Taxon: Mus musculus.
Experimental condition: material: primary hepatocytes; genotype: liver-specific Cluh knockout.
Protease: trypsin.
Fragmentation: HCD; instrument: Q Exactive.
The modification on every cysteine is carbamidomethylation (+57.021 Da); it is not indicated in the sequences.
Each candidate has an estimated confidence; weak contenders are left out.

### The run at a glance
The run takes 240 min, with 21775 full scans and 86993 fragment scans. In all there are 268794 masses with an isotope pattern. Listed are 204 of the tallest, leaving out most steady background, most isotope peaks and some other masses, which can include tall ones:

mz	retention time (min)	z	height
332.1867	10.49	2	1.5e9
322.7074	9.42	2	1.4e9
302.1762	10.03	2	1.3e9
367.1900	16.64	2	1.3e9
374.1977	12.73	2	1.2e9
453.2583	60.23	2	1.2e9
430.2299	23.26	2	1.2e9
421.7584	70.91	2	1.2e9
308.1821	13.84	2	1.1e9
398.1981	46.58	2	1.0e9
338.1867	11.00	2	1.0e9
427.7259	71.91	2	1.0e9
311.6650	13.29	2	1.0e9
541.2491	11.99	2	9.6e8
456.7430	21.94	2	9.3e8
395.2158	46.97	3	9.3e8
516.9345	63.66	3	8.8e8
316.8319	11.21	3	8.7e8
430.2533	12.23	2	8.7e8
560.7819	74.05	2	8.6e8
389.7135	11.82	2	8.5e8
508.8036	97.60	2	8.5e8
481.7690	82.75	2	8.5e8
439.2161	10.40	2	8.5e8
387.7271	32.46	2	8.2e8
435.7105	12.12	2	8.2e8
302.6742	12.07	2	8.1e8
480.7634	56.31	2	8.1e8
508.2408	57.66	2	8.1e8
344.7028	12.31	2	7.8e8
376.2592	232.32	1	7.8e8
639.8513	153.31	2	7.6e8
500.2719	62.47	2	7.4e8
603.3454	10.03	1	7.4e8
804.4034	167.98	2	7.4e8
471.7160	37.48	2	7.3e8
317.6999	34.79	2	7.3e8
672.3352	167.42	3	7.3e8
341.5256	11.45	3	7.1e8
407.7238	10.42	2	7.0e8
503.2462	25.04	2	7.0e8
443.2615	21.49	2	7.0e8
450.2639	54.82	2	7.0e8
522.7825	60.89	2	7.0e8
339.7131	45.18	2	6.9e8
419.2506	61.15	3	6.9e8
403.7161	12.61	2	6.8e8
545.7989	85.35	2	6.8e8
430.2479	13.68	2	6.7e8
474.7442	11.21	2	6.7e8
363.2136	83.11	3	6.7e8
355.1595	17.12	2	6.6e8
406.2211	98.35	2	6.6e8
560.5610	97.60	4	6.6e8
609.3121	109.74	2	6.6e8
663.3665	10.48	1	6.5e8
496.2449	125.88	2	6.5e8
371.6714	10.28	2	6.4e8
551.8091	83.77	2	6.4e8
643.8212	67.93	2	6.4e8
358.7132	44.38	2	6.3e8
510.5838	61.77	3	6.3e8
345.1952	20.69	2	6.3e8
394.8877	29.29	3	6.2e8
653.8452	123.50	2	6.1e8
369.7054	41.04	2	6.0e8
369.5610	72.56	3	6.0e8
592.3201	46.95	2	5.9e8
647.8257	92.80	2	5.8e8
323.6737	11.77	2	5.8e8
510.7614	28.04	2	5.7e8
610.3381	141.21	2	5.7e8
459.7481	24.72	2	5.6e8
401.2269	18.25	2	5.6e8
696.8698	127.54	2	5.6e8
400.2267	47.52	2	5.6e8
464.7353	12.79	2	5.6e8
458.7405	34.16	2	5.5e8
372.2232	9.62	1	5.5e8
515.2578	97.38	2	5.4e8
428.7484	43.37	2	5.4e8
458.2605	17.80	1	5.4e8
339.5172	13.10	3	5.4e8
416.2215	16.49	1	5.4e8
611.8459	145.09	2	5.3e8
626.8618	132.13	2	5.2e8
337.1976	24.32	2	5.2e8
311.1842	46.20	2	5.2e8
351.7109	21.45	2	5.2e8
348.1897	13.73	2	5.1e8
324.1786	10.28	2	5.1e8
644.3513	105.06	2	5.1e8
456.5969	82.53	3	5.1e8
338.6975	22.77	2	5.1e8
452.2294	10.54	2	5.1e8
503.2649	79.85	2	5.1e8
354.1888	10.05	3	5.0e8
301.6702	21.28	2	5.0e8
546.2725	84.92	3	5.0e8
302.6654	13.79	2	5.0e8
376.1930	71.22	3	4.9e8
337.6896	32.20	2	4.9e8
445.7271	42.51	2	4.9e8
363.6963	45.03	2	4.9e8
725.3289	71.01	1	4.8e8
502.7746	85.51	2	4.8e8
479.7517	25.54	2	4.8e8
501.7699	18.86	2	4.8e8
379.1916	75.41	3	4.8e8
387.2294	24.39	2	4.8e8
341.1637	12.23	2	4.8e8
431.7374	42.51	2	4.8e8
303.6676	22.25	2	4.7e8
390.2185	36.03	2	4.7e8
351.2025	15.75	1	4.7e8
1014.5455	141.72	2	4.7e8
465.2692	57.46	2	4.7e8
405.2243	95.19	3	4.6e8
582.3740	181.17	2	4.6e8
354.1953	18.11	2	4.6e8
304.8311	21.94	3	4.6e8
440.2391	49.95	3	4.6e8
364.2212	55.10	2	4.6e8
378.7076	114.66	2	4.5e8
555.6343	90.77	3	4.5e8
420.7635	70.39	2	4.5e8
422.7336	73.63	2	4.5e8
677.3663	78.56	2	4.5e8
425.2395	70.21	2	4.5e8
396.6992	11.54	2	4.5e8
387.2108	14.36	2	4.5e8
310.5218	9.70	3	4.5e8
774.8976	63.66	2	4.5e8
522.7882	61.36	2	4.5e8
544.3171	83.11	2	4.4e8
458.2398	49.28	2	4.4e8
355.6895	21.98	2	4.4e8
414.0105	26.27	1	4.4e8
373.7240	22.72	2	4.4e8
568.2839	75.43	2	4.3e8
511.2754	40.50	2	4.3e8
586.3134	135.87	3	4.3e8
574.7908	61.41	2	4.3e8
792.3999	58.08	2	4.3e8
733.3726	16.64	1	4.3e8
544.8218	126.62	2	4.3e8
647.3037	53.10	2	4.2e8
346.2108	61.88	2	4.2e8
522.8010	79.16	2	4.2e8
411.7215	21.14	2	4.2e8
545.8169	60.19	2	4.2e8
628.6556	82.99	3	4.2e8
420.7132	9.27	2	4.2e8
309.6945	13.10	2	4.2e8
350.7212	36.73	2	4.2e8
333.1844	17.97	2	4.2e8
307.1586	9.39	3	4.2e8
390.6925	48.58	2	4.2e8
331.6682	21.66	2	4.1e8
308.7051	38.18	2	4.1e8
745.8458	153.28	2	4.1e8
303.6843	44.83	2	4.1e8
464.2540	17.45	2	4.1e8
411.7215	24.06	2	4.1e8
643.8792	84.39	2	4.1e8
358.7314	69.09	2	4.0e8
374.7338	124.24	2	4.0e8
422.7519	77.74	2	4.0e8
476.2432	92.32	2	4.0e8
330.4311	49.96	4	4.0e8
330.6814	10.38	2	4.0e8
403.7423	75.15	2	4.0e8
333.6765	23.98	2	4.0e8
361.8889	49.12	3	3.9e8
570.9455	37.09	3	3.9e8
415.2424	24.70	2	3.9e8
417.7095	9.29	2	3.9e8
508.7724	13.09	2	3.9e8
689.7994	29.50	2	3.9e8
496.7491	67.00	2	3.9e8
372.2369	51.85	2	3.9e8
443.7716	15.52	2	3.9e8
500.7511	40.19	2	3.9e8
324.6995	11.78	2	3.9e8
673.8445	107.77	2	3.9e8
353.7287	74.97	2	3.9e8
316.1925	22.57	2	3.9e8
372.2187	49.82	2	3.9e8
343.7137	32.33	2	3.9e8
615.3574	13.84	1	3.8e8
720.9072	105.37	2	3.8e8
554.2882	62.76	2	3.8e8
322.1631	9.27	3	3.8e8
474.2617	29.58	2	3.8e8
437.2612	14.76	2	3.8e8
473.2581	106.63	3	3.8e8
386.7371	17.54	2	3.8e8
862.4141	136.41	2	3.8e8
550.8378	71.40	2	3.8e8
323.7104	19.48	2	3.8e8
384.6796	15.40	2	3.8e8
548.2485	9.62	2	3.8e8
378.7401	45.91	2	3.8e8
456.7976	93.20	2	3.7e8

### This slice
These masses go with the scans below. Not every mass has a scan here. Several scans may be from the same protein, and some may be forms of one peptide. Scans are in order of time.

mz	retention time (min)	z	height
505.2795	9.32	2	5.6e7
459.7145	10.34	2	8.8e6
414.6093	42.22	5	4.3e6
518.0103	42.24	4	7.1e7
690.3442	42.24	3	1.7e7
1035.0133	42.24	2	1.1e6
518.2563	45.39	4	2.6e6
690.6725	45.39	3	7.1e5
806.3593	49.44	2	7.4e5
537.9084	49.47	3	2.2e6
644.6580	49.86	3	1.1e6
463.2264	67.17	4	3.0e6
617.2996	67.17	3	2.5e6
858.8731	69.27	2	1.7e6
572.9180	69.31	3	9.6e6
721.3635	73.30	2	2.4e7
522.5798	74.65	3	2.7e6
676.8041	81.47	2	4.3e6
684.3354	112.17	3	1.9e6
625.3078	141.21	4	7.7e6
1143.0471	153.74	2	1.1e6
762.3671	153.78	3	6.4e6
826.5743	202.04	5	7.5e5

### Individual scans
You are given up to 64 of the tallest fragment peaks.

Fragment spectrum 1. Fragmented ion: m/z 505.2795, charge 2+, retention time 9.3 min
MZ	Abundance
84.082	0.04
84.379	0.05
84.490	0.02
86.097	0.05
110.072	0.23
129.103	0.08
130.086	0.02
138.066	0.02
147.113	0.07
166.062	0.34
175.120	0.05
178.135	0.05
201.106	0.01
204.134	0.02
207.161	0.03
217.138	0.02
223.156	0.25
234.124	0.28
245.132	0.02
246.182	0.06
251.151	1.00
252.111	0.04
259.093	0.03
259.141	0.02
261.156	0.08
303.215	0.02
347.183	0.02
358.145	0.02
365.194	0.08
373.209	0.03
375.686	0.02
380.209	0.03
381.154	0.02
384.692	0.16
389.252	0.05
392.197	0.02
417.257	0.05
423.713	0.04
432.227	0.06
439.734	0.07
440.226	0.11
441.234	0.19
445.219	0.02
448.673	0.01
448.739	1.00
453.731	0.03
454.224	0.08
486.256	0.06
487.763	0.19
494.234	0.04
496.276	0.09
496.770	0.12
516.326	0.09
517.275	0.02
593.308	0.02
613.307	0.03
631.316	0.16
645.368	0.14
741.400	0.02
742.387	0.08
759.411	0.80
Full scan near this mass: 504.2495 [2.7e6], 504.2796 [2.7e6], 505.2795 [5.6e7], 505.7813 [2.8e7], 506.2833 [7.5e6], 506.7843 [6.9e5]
Annotated peaks: y1 +K 147.113, y2 +R 303.215, y3 +N 417.257, y4 +V 516.326, y5 +E 645.368, y6 +N 759.411, y6^2 380.209, y7^2 +H 448.739, b2 +LH 251.151, b3 +N 365.194, b4 +E 494.234, b5 +V 593.308, b7^2 +NR 432.227, y1-H2O 129.103, y1-NH3 130.086, y6-H2O 741.400, y6-NH3 742.387, y7-H2O^2 439.734, y7-NH3^2 440.226, b3-H2O 347.183, b7-NH3^2 423.713, a2 223.156, p-H2O^2 496.276, p-NH3^2 496.770, HN internal 252.111, HNE internal 381.154, imm K-NH3 84.082, imm L/I 86.097, imm H 110.072
Matches:
1. LHNEVNRK (prob. 0.99)

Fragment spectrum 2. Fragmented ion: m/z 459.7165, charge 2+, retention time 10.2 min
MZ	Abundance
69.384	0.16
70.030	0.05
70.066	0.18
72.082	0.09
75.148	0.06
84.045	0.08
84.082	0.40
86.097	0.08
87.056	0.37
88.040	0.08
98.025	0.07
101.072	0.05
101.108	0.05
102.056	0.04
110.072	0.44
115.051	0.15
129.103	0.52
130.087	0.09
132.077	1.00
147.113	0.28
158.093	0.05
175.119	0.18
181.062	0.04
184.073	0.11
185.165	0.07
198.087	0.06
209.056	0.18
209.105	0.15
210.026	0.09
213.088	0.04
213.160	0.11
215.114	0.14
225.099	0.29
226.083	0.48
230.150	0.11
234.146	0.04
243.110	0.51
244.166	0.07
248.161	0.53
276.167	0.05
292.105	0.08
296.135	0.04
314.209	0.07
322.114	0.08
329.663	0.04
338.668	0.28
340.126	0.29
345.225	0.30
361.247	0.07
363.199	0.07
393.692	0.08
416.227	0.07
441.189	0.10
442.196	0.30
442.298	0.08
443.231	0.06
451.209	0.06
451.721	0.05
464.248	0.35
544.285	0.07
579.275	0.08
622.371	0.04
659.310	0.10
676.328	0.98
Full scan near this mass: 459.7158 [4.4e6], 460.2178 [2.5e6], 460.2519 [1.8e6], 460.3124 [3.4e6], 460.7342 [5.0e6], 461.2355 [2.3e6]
Annotated peaks: y1 +R 175.119, y2 +T 276.167, y3 +S 363.199, y4 +T 464.248, y5 +D 579.275, y6 +P 676.328, y6^2 338.668, b2 +NQ 243.110, y1-NH3 158.093, y6-H2O^2 329.663, y7-H2O^2 393.692, b2-H2O 225.099, b2-NH3 226.083, a1 87.056, a2 215.114, p-NH3^2 451.209, QPDT internal 442.196, imm P 70.066, imm Q-NH3 84.045, imm D 88.040, imm Q 101.072
Matches:
1. NQPDTSTR (prob. 0.99)

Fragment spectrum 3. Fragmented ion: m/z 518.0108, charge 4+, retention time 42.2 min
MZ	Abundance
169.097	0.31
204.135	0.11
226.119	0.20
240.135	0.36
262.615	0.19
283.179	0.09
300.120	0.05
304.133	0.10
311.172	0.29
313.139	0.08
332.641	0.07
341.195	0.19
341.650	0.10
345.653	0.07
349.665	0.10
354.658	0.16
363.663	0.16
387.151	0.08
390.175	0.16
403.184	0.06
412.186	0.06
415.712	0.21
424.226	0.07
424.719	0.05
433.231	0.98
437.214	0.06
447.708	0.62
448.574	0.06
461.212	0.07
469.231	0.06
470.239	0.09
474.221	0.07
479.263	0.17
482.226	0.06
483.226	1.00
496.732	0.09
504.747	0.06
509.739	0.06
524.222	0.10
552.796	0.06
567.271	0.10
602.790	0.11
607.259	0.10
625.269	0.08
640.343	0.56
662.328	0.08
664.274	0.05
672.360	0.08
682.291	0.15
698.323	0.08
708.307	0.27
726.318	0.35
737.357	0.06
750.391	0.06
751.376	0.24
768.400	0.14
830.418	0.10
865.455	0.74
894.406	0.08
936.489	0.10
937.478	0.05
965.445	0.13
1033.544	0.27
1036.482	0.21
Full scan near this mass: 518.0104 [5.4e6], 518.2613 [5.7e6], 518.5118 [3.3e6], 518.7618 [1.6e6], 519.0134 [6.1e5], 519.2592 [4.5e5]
Annotated peaks: y2 +GK 204.135, y3 +H 341.195, y4 +E 470.239, y6 +GL 640.343, y7 +Q 768.400, y8 +P 865.455, y8^2 433.231, y9 +A 936.489, y10 +P 1033.544, y11^2 +A 552.796, y14^2 +PAA 672.360, y14^3 448.574, b4 524.222, b4^2 262.615, b5 +T 625.269, b5^2 313.139, b6 +T 726.318, b6^2 363.663, b7^2 +P 412.186, b8 +A 894.406, b8^2 447.708, b9 +A 965.445, b9^2 483.226, b10 +A 1036.482, b11^2 +P 567.271, b12^2 +A 602.790, y7-H2O 750.391, y7-NH3 751.376, y8-H2O^2 424.226, y8-NH3^2 424.719, b5-H2O 607.259, b5-H2O^2 304.133, b6-H2O 708.307, b6-H2O^2 354.658, b7-H2O^2 403.184, b9-H2O^2 474.221, b10-H2O^2 509.739, a6 698.323, PA internal 169.097, PQ internal 226.119, PAA internal 240.135, PAAA internal 311.172, GLEH internal 437.214, PAAAPA internal 479.263, PQGLEH internal 662.328
Matches:
1. HRDDTTPAAAPAPQGLEHGK (prob. 0.99)

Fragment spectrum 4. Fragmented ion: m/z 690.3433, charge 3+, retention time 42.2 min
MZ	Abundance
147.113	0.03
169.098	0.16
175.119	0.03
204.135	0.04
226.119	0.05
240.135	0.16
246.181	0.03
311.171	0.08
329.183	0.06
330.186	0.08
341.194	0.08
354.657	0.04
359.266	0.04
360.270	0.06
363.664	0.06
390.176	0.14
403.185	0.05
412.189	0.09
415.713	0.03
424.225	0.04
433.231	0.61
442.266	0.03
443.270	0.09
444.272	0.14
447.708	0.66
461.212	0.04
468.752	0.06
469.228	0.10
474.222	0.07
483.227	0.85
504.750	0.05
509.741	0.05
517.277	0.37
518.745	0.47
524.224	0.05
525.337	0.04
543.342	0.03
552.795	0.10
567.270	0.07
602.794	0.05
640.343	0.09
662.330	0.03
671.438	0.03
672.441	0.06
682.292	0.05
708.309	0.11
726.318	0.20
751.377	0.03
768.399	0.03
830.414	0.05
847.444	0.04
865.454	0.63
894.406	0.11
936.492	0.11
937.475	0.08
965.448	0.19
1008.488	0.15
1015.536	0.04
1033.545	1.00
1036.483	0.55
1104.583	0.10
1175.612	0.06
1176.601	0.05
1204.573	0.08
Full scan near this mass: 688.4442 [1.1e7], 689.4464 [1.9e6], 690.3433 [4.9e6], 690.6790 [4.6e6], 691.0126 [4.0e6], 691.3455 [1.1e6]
Same neutral mass as scan 3, at another charge and at about the same time. Recurring here: scan 3's y3, y6, y7, y8, y8^2, y9, y10 and y11^2.
Annotated peaks: y1 +K 147.113, y2 +G 204.135, y3 +H 341.194, y6 +GLE 640.343, y7 +Q 768.399, y8 +P 865.454, y8^2 433.231, y9 +A 936.492, y9^2 468.752, y10 +P 1033.545, y10^2 517.277, y11 +A 1104.583, y11^2 552.795, y12 +A 1175.612, b4 524.224, b6 +TT 726.318, b6^2 363.664, b7^2 +P 412.189, b8 +A 894.406, b8^2 447.708, b9 +A 965.448, b9^2 483.227, b10 +A 1036.483, b10^2 518.745, b11^2 +P 567.270, b12 +A 1204.573, b12^2 602.794, y7-NH3 751.377, y8-H2O 847.444, y8-H2O^2 424.225, y10-H2O 1015.536, b6-H2O 708.309, b6-H2O^2 354.657, b7-H2O^2 403.185, b9-H2O^2 474.222, b10-H2O^2 509.741, a10 1008.488, PA internal 169.098, PQ internal 226.119, PAA internal 240.135, PAAA internal 311.171, PQGLEH internal 662.330
Matches:
1. HRDDTTPAAAPAPQGLEHGK (prob. 0.99)

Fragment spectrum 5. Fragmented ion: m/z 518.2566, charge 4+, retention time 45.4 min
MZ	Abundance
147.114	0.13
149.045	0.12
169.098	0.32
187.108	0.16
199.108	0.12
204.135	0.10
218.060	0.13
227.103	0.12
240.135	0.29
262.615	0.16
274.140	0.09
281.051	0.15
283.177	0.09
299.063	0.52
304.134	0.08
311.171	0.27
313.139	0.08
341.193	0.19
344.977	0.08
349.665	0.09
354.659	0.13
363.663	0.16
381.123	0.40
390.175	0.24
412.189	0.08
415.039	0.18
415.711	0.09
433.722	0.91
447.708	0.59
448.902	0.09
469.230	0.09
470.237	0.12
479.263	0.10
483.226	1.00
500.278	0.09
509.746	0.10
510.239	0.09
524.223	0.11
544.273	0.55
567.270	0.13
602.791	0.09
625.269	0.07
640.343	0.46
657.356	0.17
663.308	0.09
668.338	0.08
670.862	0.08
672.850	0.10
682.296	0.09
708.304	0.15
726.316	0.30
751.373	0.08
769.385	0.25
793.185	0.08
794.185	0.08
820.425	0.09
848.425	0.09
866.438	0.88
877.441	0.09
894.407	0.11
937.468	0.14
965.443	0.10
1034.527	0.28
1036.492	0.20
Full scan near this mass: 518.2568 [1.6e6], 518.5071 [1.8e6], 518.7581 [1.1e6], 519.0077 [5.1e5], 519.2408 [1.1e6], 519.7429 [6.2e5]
Relative to scan 3, the neutral mass is about 0.98 Da heavier. Recurring here: that scan's b9^2, b10, b11^2, b12^2, y2, y3, y4 and y6. Shifted by that mass, divided by the ion's charge: scan 3's y7 to 769.385, y8 to 866.438, y8^2 to 433.722, y9 to 937.468, y10 to 1034.527.
Annotated peaks: y1 +K 147.114, y2 +G 204.135, y3 +H 341.193, y4 +E 470.237, y6 +GL 640.343, y7 +Q[Deamidated] 769.385, y8 +P 866.438, y8^2 433.722, y9 +A 937.468, y10 +P 1034.527, y14^2 672.850, y14^3 448.902, b4 524.223, b4^2 262.615, b5 +T 625.269, b5^2 313.139, b6 +T 726.316, b6^2 363.663, b7^2 +P 412.189, b8 +A 894.407, b8^2 447.708, b9 +A 965.443, b9^2 483.226, b10 +A 1036.492, b11^2 +P 567.270, b12^2 +A 602.791, y2-NH3 187.108, y7-H2O 751.373, y8-H2O 848.425, b5-H2O^2 304.134, b6-H2O 708.304, b6-H2O^2 354.659, PA internal 169.098, TP internal 199.108, PQ[Deamidated] internal 227.103, PAA internal 240.135, PAAA internal 311.171, PAAAPA internal 479.263, PQ[Deamidated]GLEH internal 663.308
Matches:
1. HRDDTTPAAAPAPQ[Deamidated]GLEHGK (prob. 0.99)

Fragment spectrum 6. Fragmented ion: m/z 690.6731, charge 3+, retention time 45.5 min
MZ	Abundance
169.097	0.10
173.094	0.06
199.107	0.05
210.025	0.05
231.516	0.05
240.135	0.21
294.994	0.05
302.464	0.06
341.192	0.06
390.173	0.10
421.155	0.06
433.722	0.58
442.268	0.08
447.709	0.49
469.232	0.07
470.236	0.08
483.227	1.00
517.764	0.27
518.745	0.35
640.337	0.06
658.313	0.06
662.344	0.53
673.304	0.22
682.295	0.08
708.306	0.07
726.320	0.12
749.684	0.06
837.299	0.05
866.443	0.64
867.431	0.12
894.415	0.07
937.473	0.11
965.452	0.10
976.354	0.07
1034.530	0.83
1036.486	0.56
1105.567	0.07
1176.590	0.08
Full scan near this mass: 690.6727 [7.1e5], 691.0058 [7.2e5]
Same neutral mass as scan 5, at another charge and at about the same time. Recurring here: that scan's b10, y3, y4, y6, y8, y8^2, y9 and y10.
Annotated peaks: y3 +HGK 341.192, y4 +E 470.236, y6 +GL 640.337, y8 +PQ[Deamidated] 866.443, y8^2 433.722, y9 +A 937.473, y9^2 469.232, y10 +P 1034.530, y10^2 517.764, y11 +A 1105.567, y12 +A 1176.590, b6 726.320, b8 +PA 894.415, b8^2 447.709, b9 +A 965.452, b9^2 483.227, b10 +A 1036.486, b10^2 518.745, b6-H2O 708.306, PA internal 169.097, TP internal 199.107, PAA internal 240.135
Matches:
1. HRDDTTPAAAPAPQ[Deamidated]GLEHGK (prob. 0.85)

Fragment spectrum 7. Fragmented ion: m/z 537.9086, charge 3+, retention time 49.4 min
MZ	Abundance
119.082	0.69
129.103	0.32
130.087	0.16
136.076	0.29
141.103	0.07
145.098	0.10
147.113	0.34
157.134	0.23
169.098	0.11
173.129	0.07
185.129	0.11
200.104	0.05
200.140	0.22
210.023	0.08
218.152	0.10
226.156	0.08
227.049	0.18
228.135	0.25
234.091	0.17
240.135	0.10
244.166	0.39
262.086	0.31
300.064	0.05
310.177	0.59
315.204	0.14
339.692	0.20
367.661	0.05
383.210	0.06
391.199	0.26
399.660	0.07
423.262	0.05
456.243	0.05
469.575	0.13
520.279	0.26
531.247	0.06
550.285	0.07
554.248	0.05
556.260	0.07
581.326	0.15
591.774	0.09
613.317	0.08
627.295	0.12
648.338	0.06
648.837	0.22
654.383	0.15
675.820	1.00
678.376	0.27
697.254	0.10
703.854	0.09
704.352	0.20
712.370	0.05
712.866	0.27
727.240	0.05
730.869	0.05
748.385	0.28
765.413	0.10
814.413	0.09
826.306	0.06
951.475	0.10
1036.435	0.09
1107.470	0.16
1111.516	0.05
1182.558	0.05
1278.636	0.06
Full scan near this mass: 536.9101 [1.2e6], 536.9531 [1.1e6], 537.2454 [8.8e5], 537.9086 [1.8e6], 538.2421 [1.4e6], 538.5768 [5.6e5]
Annotated peaks: y1 +K 147.113, y2 +P 244.166, y3 +A 315.204, y6 +PLE 654.383, y7 +C 814.413, y8 +H 951.475, y9 +C 1111.516, y9^2 556.260, y10^2 +A 591.774, y11^2 +A 627.295, y12^2 +P 675.820, b2 +TC 262.086, b7^2 399.660, y1-H2O 129.103, y1-NH3 130.087, y2-H2O 226.156, a2 234.091, PAA internal 240.135, PAACHC internal 697.254
Matches:
1. TCPAACHCPLEAPK (prob. 0.99)

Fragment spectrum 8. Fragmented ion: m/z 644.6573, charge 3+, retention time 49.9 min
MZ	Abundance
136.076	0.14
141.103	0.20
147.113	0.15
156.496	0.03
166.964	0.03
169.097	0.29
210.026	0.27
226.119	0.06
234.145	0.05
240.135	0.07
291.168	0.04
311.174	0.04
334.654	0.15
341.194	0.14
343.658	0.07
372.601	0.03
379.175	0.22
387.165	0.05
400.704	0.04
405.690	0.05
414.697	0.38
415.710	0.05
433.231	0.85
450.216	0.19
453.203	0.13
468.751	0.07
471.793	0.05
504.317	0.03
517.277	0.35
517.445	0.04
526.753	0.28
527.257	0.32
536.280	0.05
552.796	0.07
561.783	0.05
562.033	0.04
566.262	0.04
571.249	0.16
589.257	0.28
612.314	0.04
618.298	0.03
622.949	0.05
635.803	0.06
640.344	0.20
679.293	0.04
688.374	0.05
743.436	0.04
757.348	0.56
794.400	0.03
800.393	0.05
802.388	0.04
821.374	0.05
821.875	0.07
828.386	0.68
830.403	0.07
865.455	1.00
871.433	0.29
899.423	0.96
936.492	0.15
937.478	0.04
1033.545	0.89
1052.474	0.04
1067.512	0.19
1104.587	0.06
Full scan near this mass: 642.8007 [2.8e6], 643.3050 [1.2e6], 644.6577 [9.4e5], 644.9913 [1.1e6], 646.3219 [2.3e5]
Relative to scan 4, this peptide measures about 137.06 Da lighter. Shared peaks include that scan's y8, y8^2, y9, y9^2, y10, y10^2, y11 and y11^2. Shifted by that mass, divided by the ion's charge: scan 4's b4 to 387.165 (b3 here), b6 to 589.257 (b5 here), b7^2 to 343.658 (b6^2 here), b8 to 757.348 (b7 here), b8^2 to 379.175 (b7^2 here).
Annotated peaks: y1 +K 147.113, y3 +HG 341.194, y6 +GLE 640.344, y8 +PQ 865.455, y8^2 433.231, y9 +A 936.492, y9^2 468.751, y10 +P 1033.545, y10^2 517.277, y11 +A 1104.587, y11^2 552.796, b3 +RDD 387.165, b5 +TT 589.257, b6^2 +P 343.658, b7 +A 757.348, b7^2 379.175, b8 +A 828.386, b8^2 414.697, b9 +A 899.423, b9^2 450.216, b11 +PA 1067.512, b5-H2O 571.249, b6-H2O^2 334.654, b8-H2O^2 405.690, a8 800.393, a9 871.433, PA-CO internal 141.103, PA internal 169.097, PQ internal 226.119, PAA internal 240.135, PAAA internal 311.174
Matches:
1. RDDTTPAAAPAPQGLEHGK (prob. 0.98)

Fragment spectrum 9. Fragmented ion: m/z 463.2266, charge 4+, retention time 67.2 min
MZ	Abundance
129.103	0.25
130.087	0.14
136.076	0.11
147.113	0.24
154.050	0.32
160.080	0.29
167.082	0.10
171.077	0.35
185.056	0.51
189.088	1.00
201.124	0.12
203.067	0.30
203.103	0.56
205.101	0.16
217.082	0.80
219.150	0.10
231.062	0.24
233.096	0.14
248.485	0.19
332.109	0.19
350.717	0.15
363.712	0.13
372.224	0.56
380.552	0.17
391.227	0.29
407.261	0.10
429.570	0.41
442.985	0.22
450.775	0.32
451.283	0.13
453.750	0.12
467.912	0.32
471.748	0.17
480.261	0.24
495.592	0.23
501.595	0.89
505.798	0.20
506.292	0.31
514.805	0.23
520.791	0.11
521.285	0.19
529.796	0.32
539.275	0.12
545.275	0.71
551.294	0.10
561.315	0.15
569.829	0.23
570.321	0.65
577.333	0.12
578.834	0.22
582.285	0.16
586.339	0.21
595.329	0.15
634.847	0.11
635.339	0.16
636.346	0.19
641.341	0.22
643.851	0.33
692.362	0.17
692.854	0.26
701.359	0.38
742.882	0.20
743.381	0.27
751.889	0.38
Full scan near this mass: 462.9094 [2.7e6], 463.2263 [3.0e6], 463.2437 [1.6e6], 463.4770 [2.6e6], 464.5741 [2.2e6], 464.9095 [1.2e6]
Annotated peaks: y7^2 372.224, y7^3 248.485, y9^2 +TD 480.261, y10^2 +V 529.796, y11^2 +L 586.339, y11^3 391.227, y12^2 +D 643.851, y12^3 429.570, y13^2 +D 701.359, y13^3 467.912, y14^2 +T 751.889, y14^3 501.595, y15^3 +M 545.275, b2 +SE 217.082, y7-NH3^2 363.712, y9-NH3^2 471.748, y10-H2O^2 520.791, y10-NH3^2 521.285, y11-H2O^2 577.333, y12-H2O^2 634.847, y12-NH3^2 635.339, y13-H2O^2 692.362, y13-NH3^2 692.854, y14-H2O^2 742.882, y14-NH3^2 743.381, a2 189.088, VT internal 201.124, DD-CO internal 203.067, MT-CO internal 205.101, DD internal 231.062, MT internal 233.096, TDD internal 332.109
Matches:
1. SEMTDDLVTDARGRGAR (prob. 0.99)

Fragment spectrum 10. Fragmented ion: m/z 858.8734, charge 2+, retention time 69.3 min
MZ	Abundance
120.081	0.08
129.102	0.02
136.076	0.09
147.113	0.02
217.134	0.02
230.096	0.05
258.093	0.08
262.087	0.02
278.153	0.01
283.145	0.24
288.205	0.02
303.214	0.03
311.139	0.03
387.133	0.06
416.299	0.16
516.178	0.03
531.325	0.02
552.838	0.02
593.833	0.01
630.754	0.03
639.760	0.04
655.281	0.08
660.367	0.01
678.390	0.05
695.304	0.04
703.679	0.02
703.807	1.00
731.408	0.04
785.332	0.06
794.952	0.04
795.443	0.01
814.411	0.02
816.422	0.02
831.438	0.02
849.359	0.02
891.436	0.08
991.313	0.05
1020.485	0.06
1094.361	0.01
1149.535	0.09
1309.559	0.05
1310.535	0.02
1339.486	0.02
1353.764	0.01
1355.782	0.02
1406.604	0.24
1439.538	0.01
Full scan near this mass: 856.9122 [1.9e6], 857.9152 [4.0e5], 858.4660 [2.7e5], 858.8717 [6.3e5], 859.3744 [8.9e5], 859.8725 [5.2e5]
Annotated peaks: y1 +K 147.113, y2 +R 303.214, y3 +I 416.299, y4 +D 531.325, y5 +E 660.367, y6 +A 731.408, y7 +C 891.436, y8 +E 1020.485, y10 +CE 1309.559, y10^2 655.281, y11 +P 1406.604, y11^2 703.807, y12^2 +Y 785.332, b2 +FY 311.139, y1-H2O 129.102, a2 283.145, PC-CO internal 230.096, PC internal 258.093, PCE internal 387.133, PCEE internal 516.178, imm F 120.081, imm Y 136.076
Matches:
1. FYPCEECAEDIRK (prob. 0.99)

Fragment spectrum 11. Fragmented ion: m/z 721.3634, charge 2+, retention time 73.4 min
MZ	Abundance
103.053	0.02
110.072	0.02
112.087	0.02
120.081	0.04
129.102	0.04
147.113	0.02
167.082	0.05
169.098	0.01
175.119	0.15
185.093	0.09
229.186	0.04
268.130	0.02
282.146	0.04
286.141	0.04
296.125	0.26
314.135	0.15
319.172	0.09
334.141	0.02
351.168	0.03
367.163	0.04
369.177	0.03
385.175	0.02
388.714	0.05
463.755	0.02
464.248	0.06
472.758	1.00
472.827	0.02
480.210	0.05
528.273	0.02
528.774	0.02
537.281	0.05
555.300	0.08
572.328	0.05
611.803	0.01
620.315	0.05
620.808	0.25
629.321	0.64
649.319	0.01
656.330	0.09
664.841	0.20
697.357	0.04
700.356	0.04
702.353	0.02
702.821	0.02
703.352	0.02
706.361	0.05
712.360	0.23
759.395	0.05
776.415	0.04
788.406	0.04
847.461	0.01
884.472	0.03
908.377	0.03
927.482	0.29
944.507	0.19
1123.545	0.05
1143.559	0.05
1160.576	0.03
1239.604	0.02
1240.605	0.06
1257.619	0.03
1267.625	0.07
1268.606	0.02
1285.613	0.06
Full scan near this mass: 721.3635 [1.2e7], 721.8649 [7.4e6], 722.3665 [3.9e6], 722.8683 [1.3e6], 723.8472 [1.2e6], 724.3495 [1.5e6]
Annotated peaks: y1 +R 175.119, y3 +GS 319.172, y5 +PR 572.328, y7 +GF 776.415, y7^2 388.714, y8 +A 847.461, y9 +P 944.507, y9^2 472.758, y10^2 +E 537.281, y11 +S 1160.576, y12^2 +P 629.321, y13^2 +A 664.841, b2 +[Acetyl]-AA 185.093, b3 +P 282.146, b4 +S 369.177, b11 1123.545, b13 +GS 1267.625, y5-NH3 555.300, y7-NH3 759.395, y9-NH3 927.482, y9-H2O^2 463.755, y9-NH3^2 464.248, y10-H2O^2 528.273, y11-NH3 1143.559, y12-NH3 1240.605, y12-H2O^2 620.315, y12-NH3^2 620.808, y13-NH3^2 656.330, b2-H2O 167.082, b4-H2O 351.168, b5-H2O 480.210, p-H2O^2 712.360, AP internal 169.098, PSE-H2O internal 296.125, PSE internal 314.135, APSE internal 385.175, imm R-NH3 112.087, imm F 120.081, y10-H2O^2 iso1 528.774
Matches:
1. [Acetyl]-AAPSEPAGFPRGSR (prob. 0.99)

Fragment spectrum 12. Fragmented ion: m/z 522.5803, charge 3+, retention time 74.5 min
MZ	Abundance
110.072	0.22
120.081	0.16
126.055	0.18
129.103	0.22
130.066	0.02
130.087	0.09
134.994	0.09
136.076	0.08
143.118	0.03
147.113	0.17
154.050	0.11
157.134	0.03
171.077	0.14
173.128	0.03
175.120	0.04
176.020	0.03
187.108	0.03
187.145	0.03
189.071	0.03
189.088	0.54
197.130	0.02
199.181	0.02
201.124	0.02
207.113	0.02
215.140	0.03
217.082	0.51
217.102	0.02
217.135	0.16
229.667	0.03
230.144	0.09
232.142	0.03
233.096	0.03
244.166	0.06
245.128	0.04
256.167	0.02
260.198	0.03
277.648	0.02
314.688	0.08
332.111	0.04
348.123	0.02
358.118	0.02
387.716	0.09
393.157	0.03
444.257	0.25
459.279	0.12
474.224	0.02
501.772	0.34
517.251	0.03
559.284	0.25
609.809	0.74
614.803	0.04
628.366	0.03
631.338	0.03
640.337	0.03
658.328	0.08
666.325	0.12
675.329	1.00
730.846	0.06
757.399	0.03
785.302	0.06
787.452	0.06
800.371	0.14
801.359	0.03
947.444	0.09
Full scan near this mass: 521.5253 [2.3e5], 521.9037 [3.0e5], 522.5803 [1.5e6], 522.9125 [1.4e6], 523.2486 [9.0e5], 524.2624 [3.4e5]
Relative to scan 9, the neutral mass is about 284.16 Da lighter. Shared peaks include scan 9's b2. Moved by the same mass, divided by the ion's charge: that scan's y7^2 to 230.144 (y4^2 here), y10^2 to 387.716 (y7^2 here), y11^2 to 444.257 (y8^2 here), y12^2 to 501.772 (y9^2 here), y13^2 to 559.284 (y10^2 here).
Annotated peaks: y1 +R 175.120, y2 +G 232.142, y4 +AR 459.279, y4^2 230.144, y7^2 +VTD 387.716, y8^2 +L 444.257, y9^2 +D 501.772, y10^2 +D 559.284, y11^2 +T 609.809, y12^2 +M 675.329, b2 +SE 217.082, b3 +M 348.123, y6-NH3 658.328, y7-NH3 757.399, y12-H2O^2 666.325, y13-H2O^2 730.846, a2 189.088, VT-CO internal 173.128, VT internal 201.124, MT internal 233.096, TDD internal 332.111
Matches:
1. SEMTDDLVTDARGR (prob. 0.99)

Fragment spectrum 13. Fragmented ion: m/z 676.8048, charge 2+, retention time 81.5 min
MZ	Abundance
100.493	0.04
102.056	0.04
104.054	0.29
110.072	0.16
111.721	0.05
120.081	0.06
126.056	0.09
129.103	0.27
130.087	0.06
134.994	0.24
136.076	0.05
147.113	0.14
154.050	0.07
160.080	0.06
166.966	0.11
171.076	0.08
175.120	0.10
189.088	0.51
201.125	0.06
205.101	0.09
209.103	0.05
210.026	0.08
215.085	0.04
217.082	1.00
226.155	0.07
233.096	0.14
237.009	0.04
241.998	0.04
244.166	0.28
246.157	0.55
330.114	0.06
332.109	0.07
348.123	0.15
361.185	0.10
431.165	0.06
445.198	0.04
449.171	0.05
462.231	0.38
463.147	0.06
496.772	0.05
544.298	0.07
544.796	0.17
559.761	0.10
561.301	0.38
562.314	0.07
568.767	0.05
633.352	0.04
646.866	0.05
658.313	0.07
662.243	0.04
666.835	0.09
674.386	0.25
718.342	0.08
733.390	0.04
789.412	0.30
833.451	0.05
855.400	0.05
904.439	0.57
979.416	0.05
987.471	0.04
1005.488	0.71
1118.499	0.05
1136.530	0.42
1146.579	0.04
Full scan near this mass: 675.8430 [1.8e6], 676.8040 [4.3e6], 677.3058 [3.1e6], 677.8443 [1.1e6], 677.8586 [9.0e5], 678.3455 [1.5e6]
Against scan 12, this peptide measures about 213.12 Da lighter. Recurring here: scan 12's b2, b3 and y1. Moved by the same mass, divided by the ion's charge: scan 12's y4 to 246.157 (y2 here), y12^2 to 568.767 (y10^2 here).
Annotated peaks: y1 +R 175.120, y2 +A 246.157, y3 +D 361.185, y4 +T 462.231, y5 +V 561.301, y6 +L 674.386, y7 +D 789.412, y8 +D 904.439, y9 +T 1005.488, y10 +M 1136.530, y10^2 568.767, b2 +SE 217.082, b3 +M 348.123, b4 +T 449.171, y9-H2O 987.471, y10-H2O^2 559.761, b3-H2O 330.114, b4-H2O 431.165, a2 189.088, VT internal 201.125, MT-CO internal 205.101, MT-H2O internal 215.085, MT internal 233.096, TDD internal 332.109, MTDD internal 463.147, imm E 102.056, imm M 104.054
Matches:
1. SEMTDDLVTDAR (prob. 0.99)

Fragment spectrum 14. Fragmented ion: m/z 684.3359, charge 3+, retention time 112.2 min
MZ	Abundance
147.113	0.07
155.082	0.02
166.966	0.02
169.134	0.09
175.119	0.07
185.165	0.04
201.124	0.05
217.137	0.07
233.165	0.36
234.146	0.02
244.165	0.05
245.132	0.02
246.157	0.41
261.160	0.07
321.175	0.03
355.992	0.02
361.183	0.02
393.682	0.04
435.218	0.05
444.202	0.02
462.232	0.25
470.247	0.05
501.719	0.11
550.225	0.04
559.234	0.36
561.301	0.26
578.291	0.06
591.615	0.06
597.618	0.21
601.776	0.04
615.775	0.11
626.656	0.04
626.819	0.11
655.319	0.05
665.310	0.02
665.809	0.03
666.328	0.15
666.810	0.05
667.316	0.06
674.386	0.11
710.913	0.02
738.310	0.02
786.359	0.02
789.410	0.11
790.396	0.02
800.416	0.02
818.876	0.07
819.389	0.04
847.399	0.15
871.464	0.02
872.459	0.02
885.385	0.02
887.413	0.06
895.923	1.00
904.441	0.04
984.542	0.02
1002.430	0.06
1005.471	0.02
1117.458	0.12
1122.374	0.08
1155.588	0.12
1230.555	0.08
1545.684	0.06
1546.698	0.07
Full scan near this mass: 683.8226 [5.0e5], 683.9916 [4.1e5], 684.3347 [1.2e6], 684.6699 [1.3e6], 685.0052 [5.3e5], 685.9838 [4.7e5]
Compared with scan 13, this peptide measures about 698.39 Da heavier. Recurring here: scan 13's y1, y2, y3, y4, y5, y6, y7 and y8.
Annotated peaks: y1 +R 175.119, y2 +A 246.157, y3 +D 361.183, y4 +T 462.232, y5 +V 561.301, y6 +L 674.386, y7 +D 789.410, y8 +D 904.441, y15^2 818.876, y16^2 +G 847.399, y17^2 +P 895.923, y17^3 597.618, b2 +FL 261.160, y8-NH3 887.413, a2 233.165, PG internal 155.082, VT internal 201.124
Matches:
1. FLPGGARSEMTDDLVTDAR (prob. 0.99)

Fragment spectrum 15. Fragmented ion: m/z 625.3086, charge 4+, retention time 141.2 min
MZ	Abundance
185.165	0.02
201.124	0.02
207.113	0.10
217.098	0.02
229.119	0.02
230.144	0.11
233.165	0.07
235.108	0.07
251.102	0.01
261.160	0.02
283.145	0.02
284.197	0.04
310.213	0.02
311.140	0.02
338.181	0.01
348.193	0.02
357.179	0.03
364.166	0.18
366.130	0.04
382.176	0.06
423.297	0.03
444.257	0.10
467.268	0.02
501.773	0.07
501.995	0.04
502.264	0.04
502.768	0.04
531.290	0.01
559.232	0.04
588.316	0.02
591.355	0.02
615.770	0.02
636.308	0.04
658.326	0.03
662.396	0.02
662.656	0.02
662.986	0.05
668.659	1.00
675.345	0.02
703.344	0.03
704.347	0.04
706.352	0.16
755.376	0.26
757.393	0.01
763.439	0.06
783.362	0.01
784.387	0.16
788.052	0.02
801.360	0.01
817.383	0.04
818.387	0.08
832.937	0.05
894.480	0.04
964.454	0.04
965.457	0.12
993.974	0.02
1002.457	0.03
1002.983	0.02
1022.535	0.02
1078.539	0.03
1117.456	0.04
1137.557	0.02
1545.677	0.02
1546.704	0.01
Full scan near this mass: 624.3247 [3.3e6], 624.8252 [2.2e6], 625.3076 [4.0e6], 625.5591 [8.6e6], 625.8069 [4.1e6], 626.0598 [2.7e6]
Relative to scan 12, this peptide measures about 932.49 Da heavier. Shared peaks include that scan's y4^2, y8^2 and y9^2.
Annotated peaks: y4^2 230.144, y6^2 +TD 338.181, y8^2 +LV 444.257, y9^2 +D 501.773, y14^2 783.362, y18^3 636.308, y19^3 +P 668.659, y21^3 +FL 755.376, y22^3 +S 784.387, b2 +FS 235.108, b3 +F 382.176, b7 706.352, y6-NH3 658.326, y7-NH3 757.393, y19-NH3^2 993.974, b2-H2O 217.098, b3-H2O 364.166, a2 207.113, VT internal 201.124, FL-CO internal 233.165, FL internal 261.160, SFL internal 348.193
Matches:
1. FSFLPGGARSEMTDDLVTDARGR (prob. 0.99)
Probable second peptide in the scan: LDQMTAMSLLK [z=2] - b2 229.119, b3 357.179, y5 591.355, y6 662.396, y7 763.439, y8 894.480, y9 1022.535

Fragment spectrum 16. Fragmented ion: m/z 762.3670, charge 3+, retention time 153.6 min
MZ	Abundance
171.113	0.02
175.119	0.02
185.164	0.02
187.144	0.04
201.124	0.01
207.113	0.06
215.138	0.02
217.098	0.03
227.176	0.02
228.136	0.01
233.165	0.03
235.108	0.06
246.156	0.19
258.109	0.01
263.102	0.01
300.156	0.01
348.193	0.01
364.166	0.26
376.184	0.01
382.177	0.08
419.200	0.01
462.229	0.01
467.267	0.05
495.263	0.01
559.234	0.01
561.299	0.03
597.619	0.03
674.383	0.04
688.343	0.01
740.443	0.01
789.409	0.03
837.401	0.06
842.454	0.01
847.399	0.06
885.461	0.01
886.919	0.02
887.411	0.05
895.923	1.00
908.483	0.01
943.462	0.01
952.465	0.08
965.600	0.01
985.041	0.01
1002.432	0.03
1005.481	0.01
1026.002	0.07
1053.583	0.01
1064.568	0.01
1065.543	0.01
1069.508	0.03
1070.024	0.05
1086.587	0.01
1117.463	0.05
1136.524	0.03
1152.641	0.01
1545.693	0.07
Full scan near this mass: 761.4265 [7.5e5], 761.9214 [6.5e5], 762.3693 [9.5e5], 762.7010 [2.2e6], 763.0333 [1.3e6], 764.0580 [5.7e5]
Compared with scan 14, this peptide measures about 234.09 Da heavier. Recurring here: scan 14's y1, y2, y4, y5, y6, y7, y16^2 and y17^2. Shifted by that mass: scan 14's b2 to 495.263 (b4 here).
Annotated peaks: y1 +R 175.119, y2 +A 246.156, y4 +TD 462.229, y5 +V 561.299, y6 +L 674.383, y7 +D 789.409, y9 +TD 1005.481, y10 +M 1136.524, y16^2 847.399, y17^2 +P 895.923, y18^2 +L 952.465, y19^2 +F 1026.002, y20^2 +S 1069.508, b2 +FS 235.108, b3 +F 382.177, b4 +L 495.263, y8-NH3 887.411, y17-H2O^2 886.919, y18-H2O^2 943.462, b2-H2O 217.098, b3-H2O 364.166, b7-H2O 688.343, a2 207.113, a4 467.267, VT internal 201.124, SFL internal 348.193
Matches:
1. FSFLPGGARSEMTDDLVTDAR (prob. 0.99)

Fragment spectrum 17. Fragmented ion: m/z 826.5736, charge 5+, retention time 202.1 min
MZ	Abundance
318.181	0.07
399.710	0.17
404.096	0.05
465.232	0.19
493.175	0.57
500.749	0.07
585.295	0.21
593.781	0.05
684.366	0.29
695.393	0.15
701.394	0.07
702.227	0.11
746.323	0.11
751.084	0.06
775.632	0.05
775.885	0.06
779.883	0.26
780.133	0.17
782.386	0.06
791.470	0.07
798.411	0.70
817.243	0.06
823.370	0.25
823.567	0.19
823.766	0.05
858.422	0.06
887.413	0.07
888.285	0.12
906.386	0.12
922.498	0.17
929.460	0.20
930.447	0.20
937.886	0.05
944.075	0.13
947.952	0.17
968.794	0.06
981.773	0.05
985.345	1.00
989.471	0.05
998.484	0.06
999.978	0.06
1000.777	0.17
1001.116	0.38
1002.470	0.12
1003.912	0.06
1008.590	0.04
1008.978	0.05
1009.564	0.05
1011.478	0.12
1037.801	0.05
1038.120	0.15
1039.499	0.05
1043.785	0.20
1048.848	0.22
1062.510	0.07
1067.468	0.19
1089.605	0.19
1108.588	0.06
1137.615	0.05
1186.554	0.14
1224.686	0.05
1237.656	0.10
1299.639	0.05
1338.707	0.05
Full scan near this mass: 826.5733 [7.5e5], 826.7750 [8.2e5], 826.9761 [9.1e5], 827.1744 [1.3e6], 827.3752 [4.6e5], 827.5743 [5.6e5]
Annotated peaks: nothing assigned
Matches: no peptide assigned

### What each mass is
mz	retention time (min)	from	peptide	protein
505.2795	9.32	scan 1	LHNEVNRK	Gfer
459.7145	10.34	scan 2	NQPDTSTR	Gfer
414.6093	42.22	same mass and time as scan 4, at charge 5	HRDDTTPAAAPAPQGLEHGK	Gfer
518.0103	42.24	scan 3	HRDDTTPAAAPAPQGLEHGK	Gfer
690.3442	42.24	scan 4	HRDDTTPAAAPAPQGLEHGK	Gfer
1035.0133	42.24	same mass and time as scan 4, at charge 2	HRDDTTPAAAPAPQGLEHGK	Gfer
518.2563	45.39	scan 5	HRDDTTPAAAPAPQ[Deamidated]GLEHGK	Gfer
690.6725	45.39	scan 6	HRDDTTPAAAPAPQ[Deamidated]GLEHGK	Gfer
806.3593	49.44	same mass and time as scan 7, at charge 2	TCPAACHCPLEAPK	Ccn1
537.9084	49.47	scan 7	TCPAACHCPLEAPK	Ccn1
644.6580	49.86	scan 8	RDDTTPAAAPAPQGLEHGK	Gfer
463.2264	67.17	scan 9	SEMTDDLVTDARGRGAR	Gfer
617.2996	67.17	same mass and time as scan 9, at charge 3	SEMTDDLVTDARGRGAR	Gfer
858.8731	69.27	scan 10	FYPCEECAEDIRK	Gfer
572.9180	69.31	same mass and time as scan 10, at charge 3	FYPCEECAEDIRK	Gfer
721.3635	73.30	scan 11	[Acetyl]-AAPSEPAGFPRGSR	Gfer
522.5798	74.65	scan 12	SEMTDDLVTDARGR	Gfer
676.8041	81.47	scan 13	SEMTDDLVTDAR	Gfer
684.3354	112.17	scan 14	FLPGGARSEMTDDLVTDAR	Gfer
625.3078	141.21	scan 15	FSFLPGGARSEMTDDLVTDARGR	Gfer
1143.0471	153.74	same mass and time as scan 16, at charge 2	FSFLPGGARSEMTDDLVTDAR	Gfer
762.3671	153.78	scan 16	FSFLPGGARSEMTDDLVTDAR	Gfer
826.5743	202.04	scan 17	unlabelled	-

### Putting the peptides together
- Scans 1, 2, 3, 4, 5, 6, 8, 9, 10, 11, 12, 13, 14, 15 and 16: 12 peptides of FAD-linked sulfhydryl oxidase ALR (Gfer, P56213). These scans cover residues 2-61, 132-144, 149-156 and 166-173 of its 198 residues.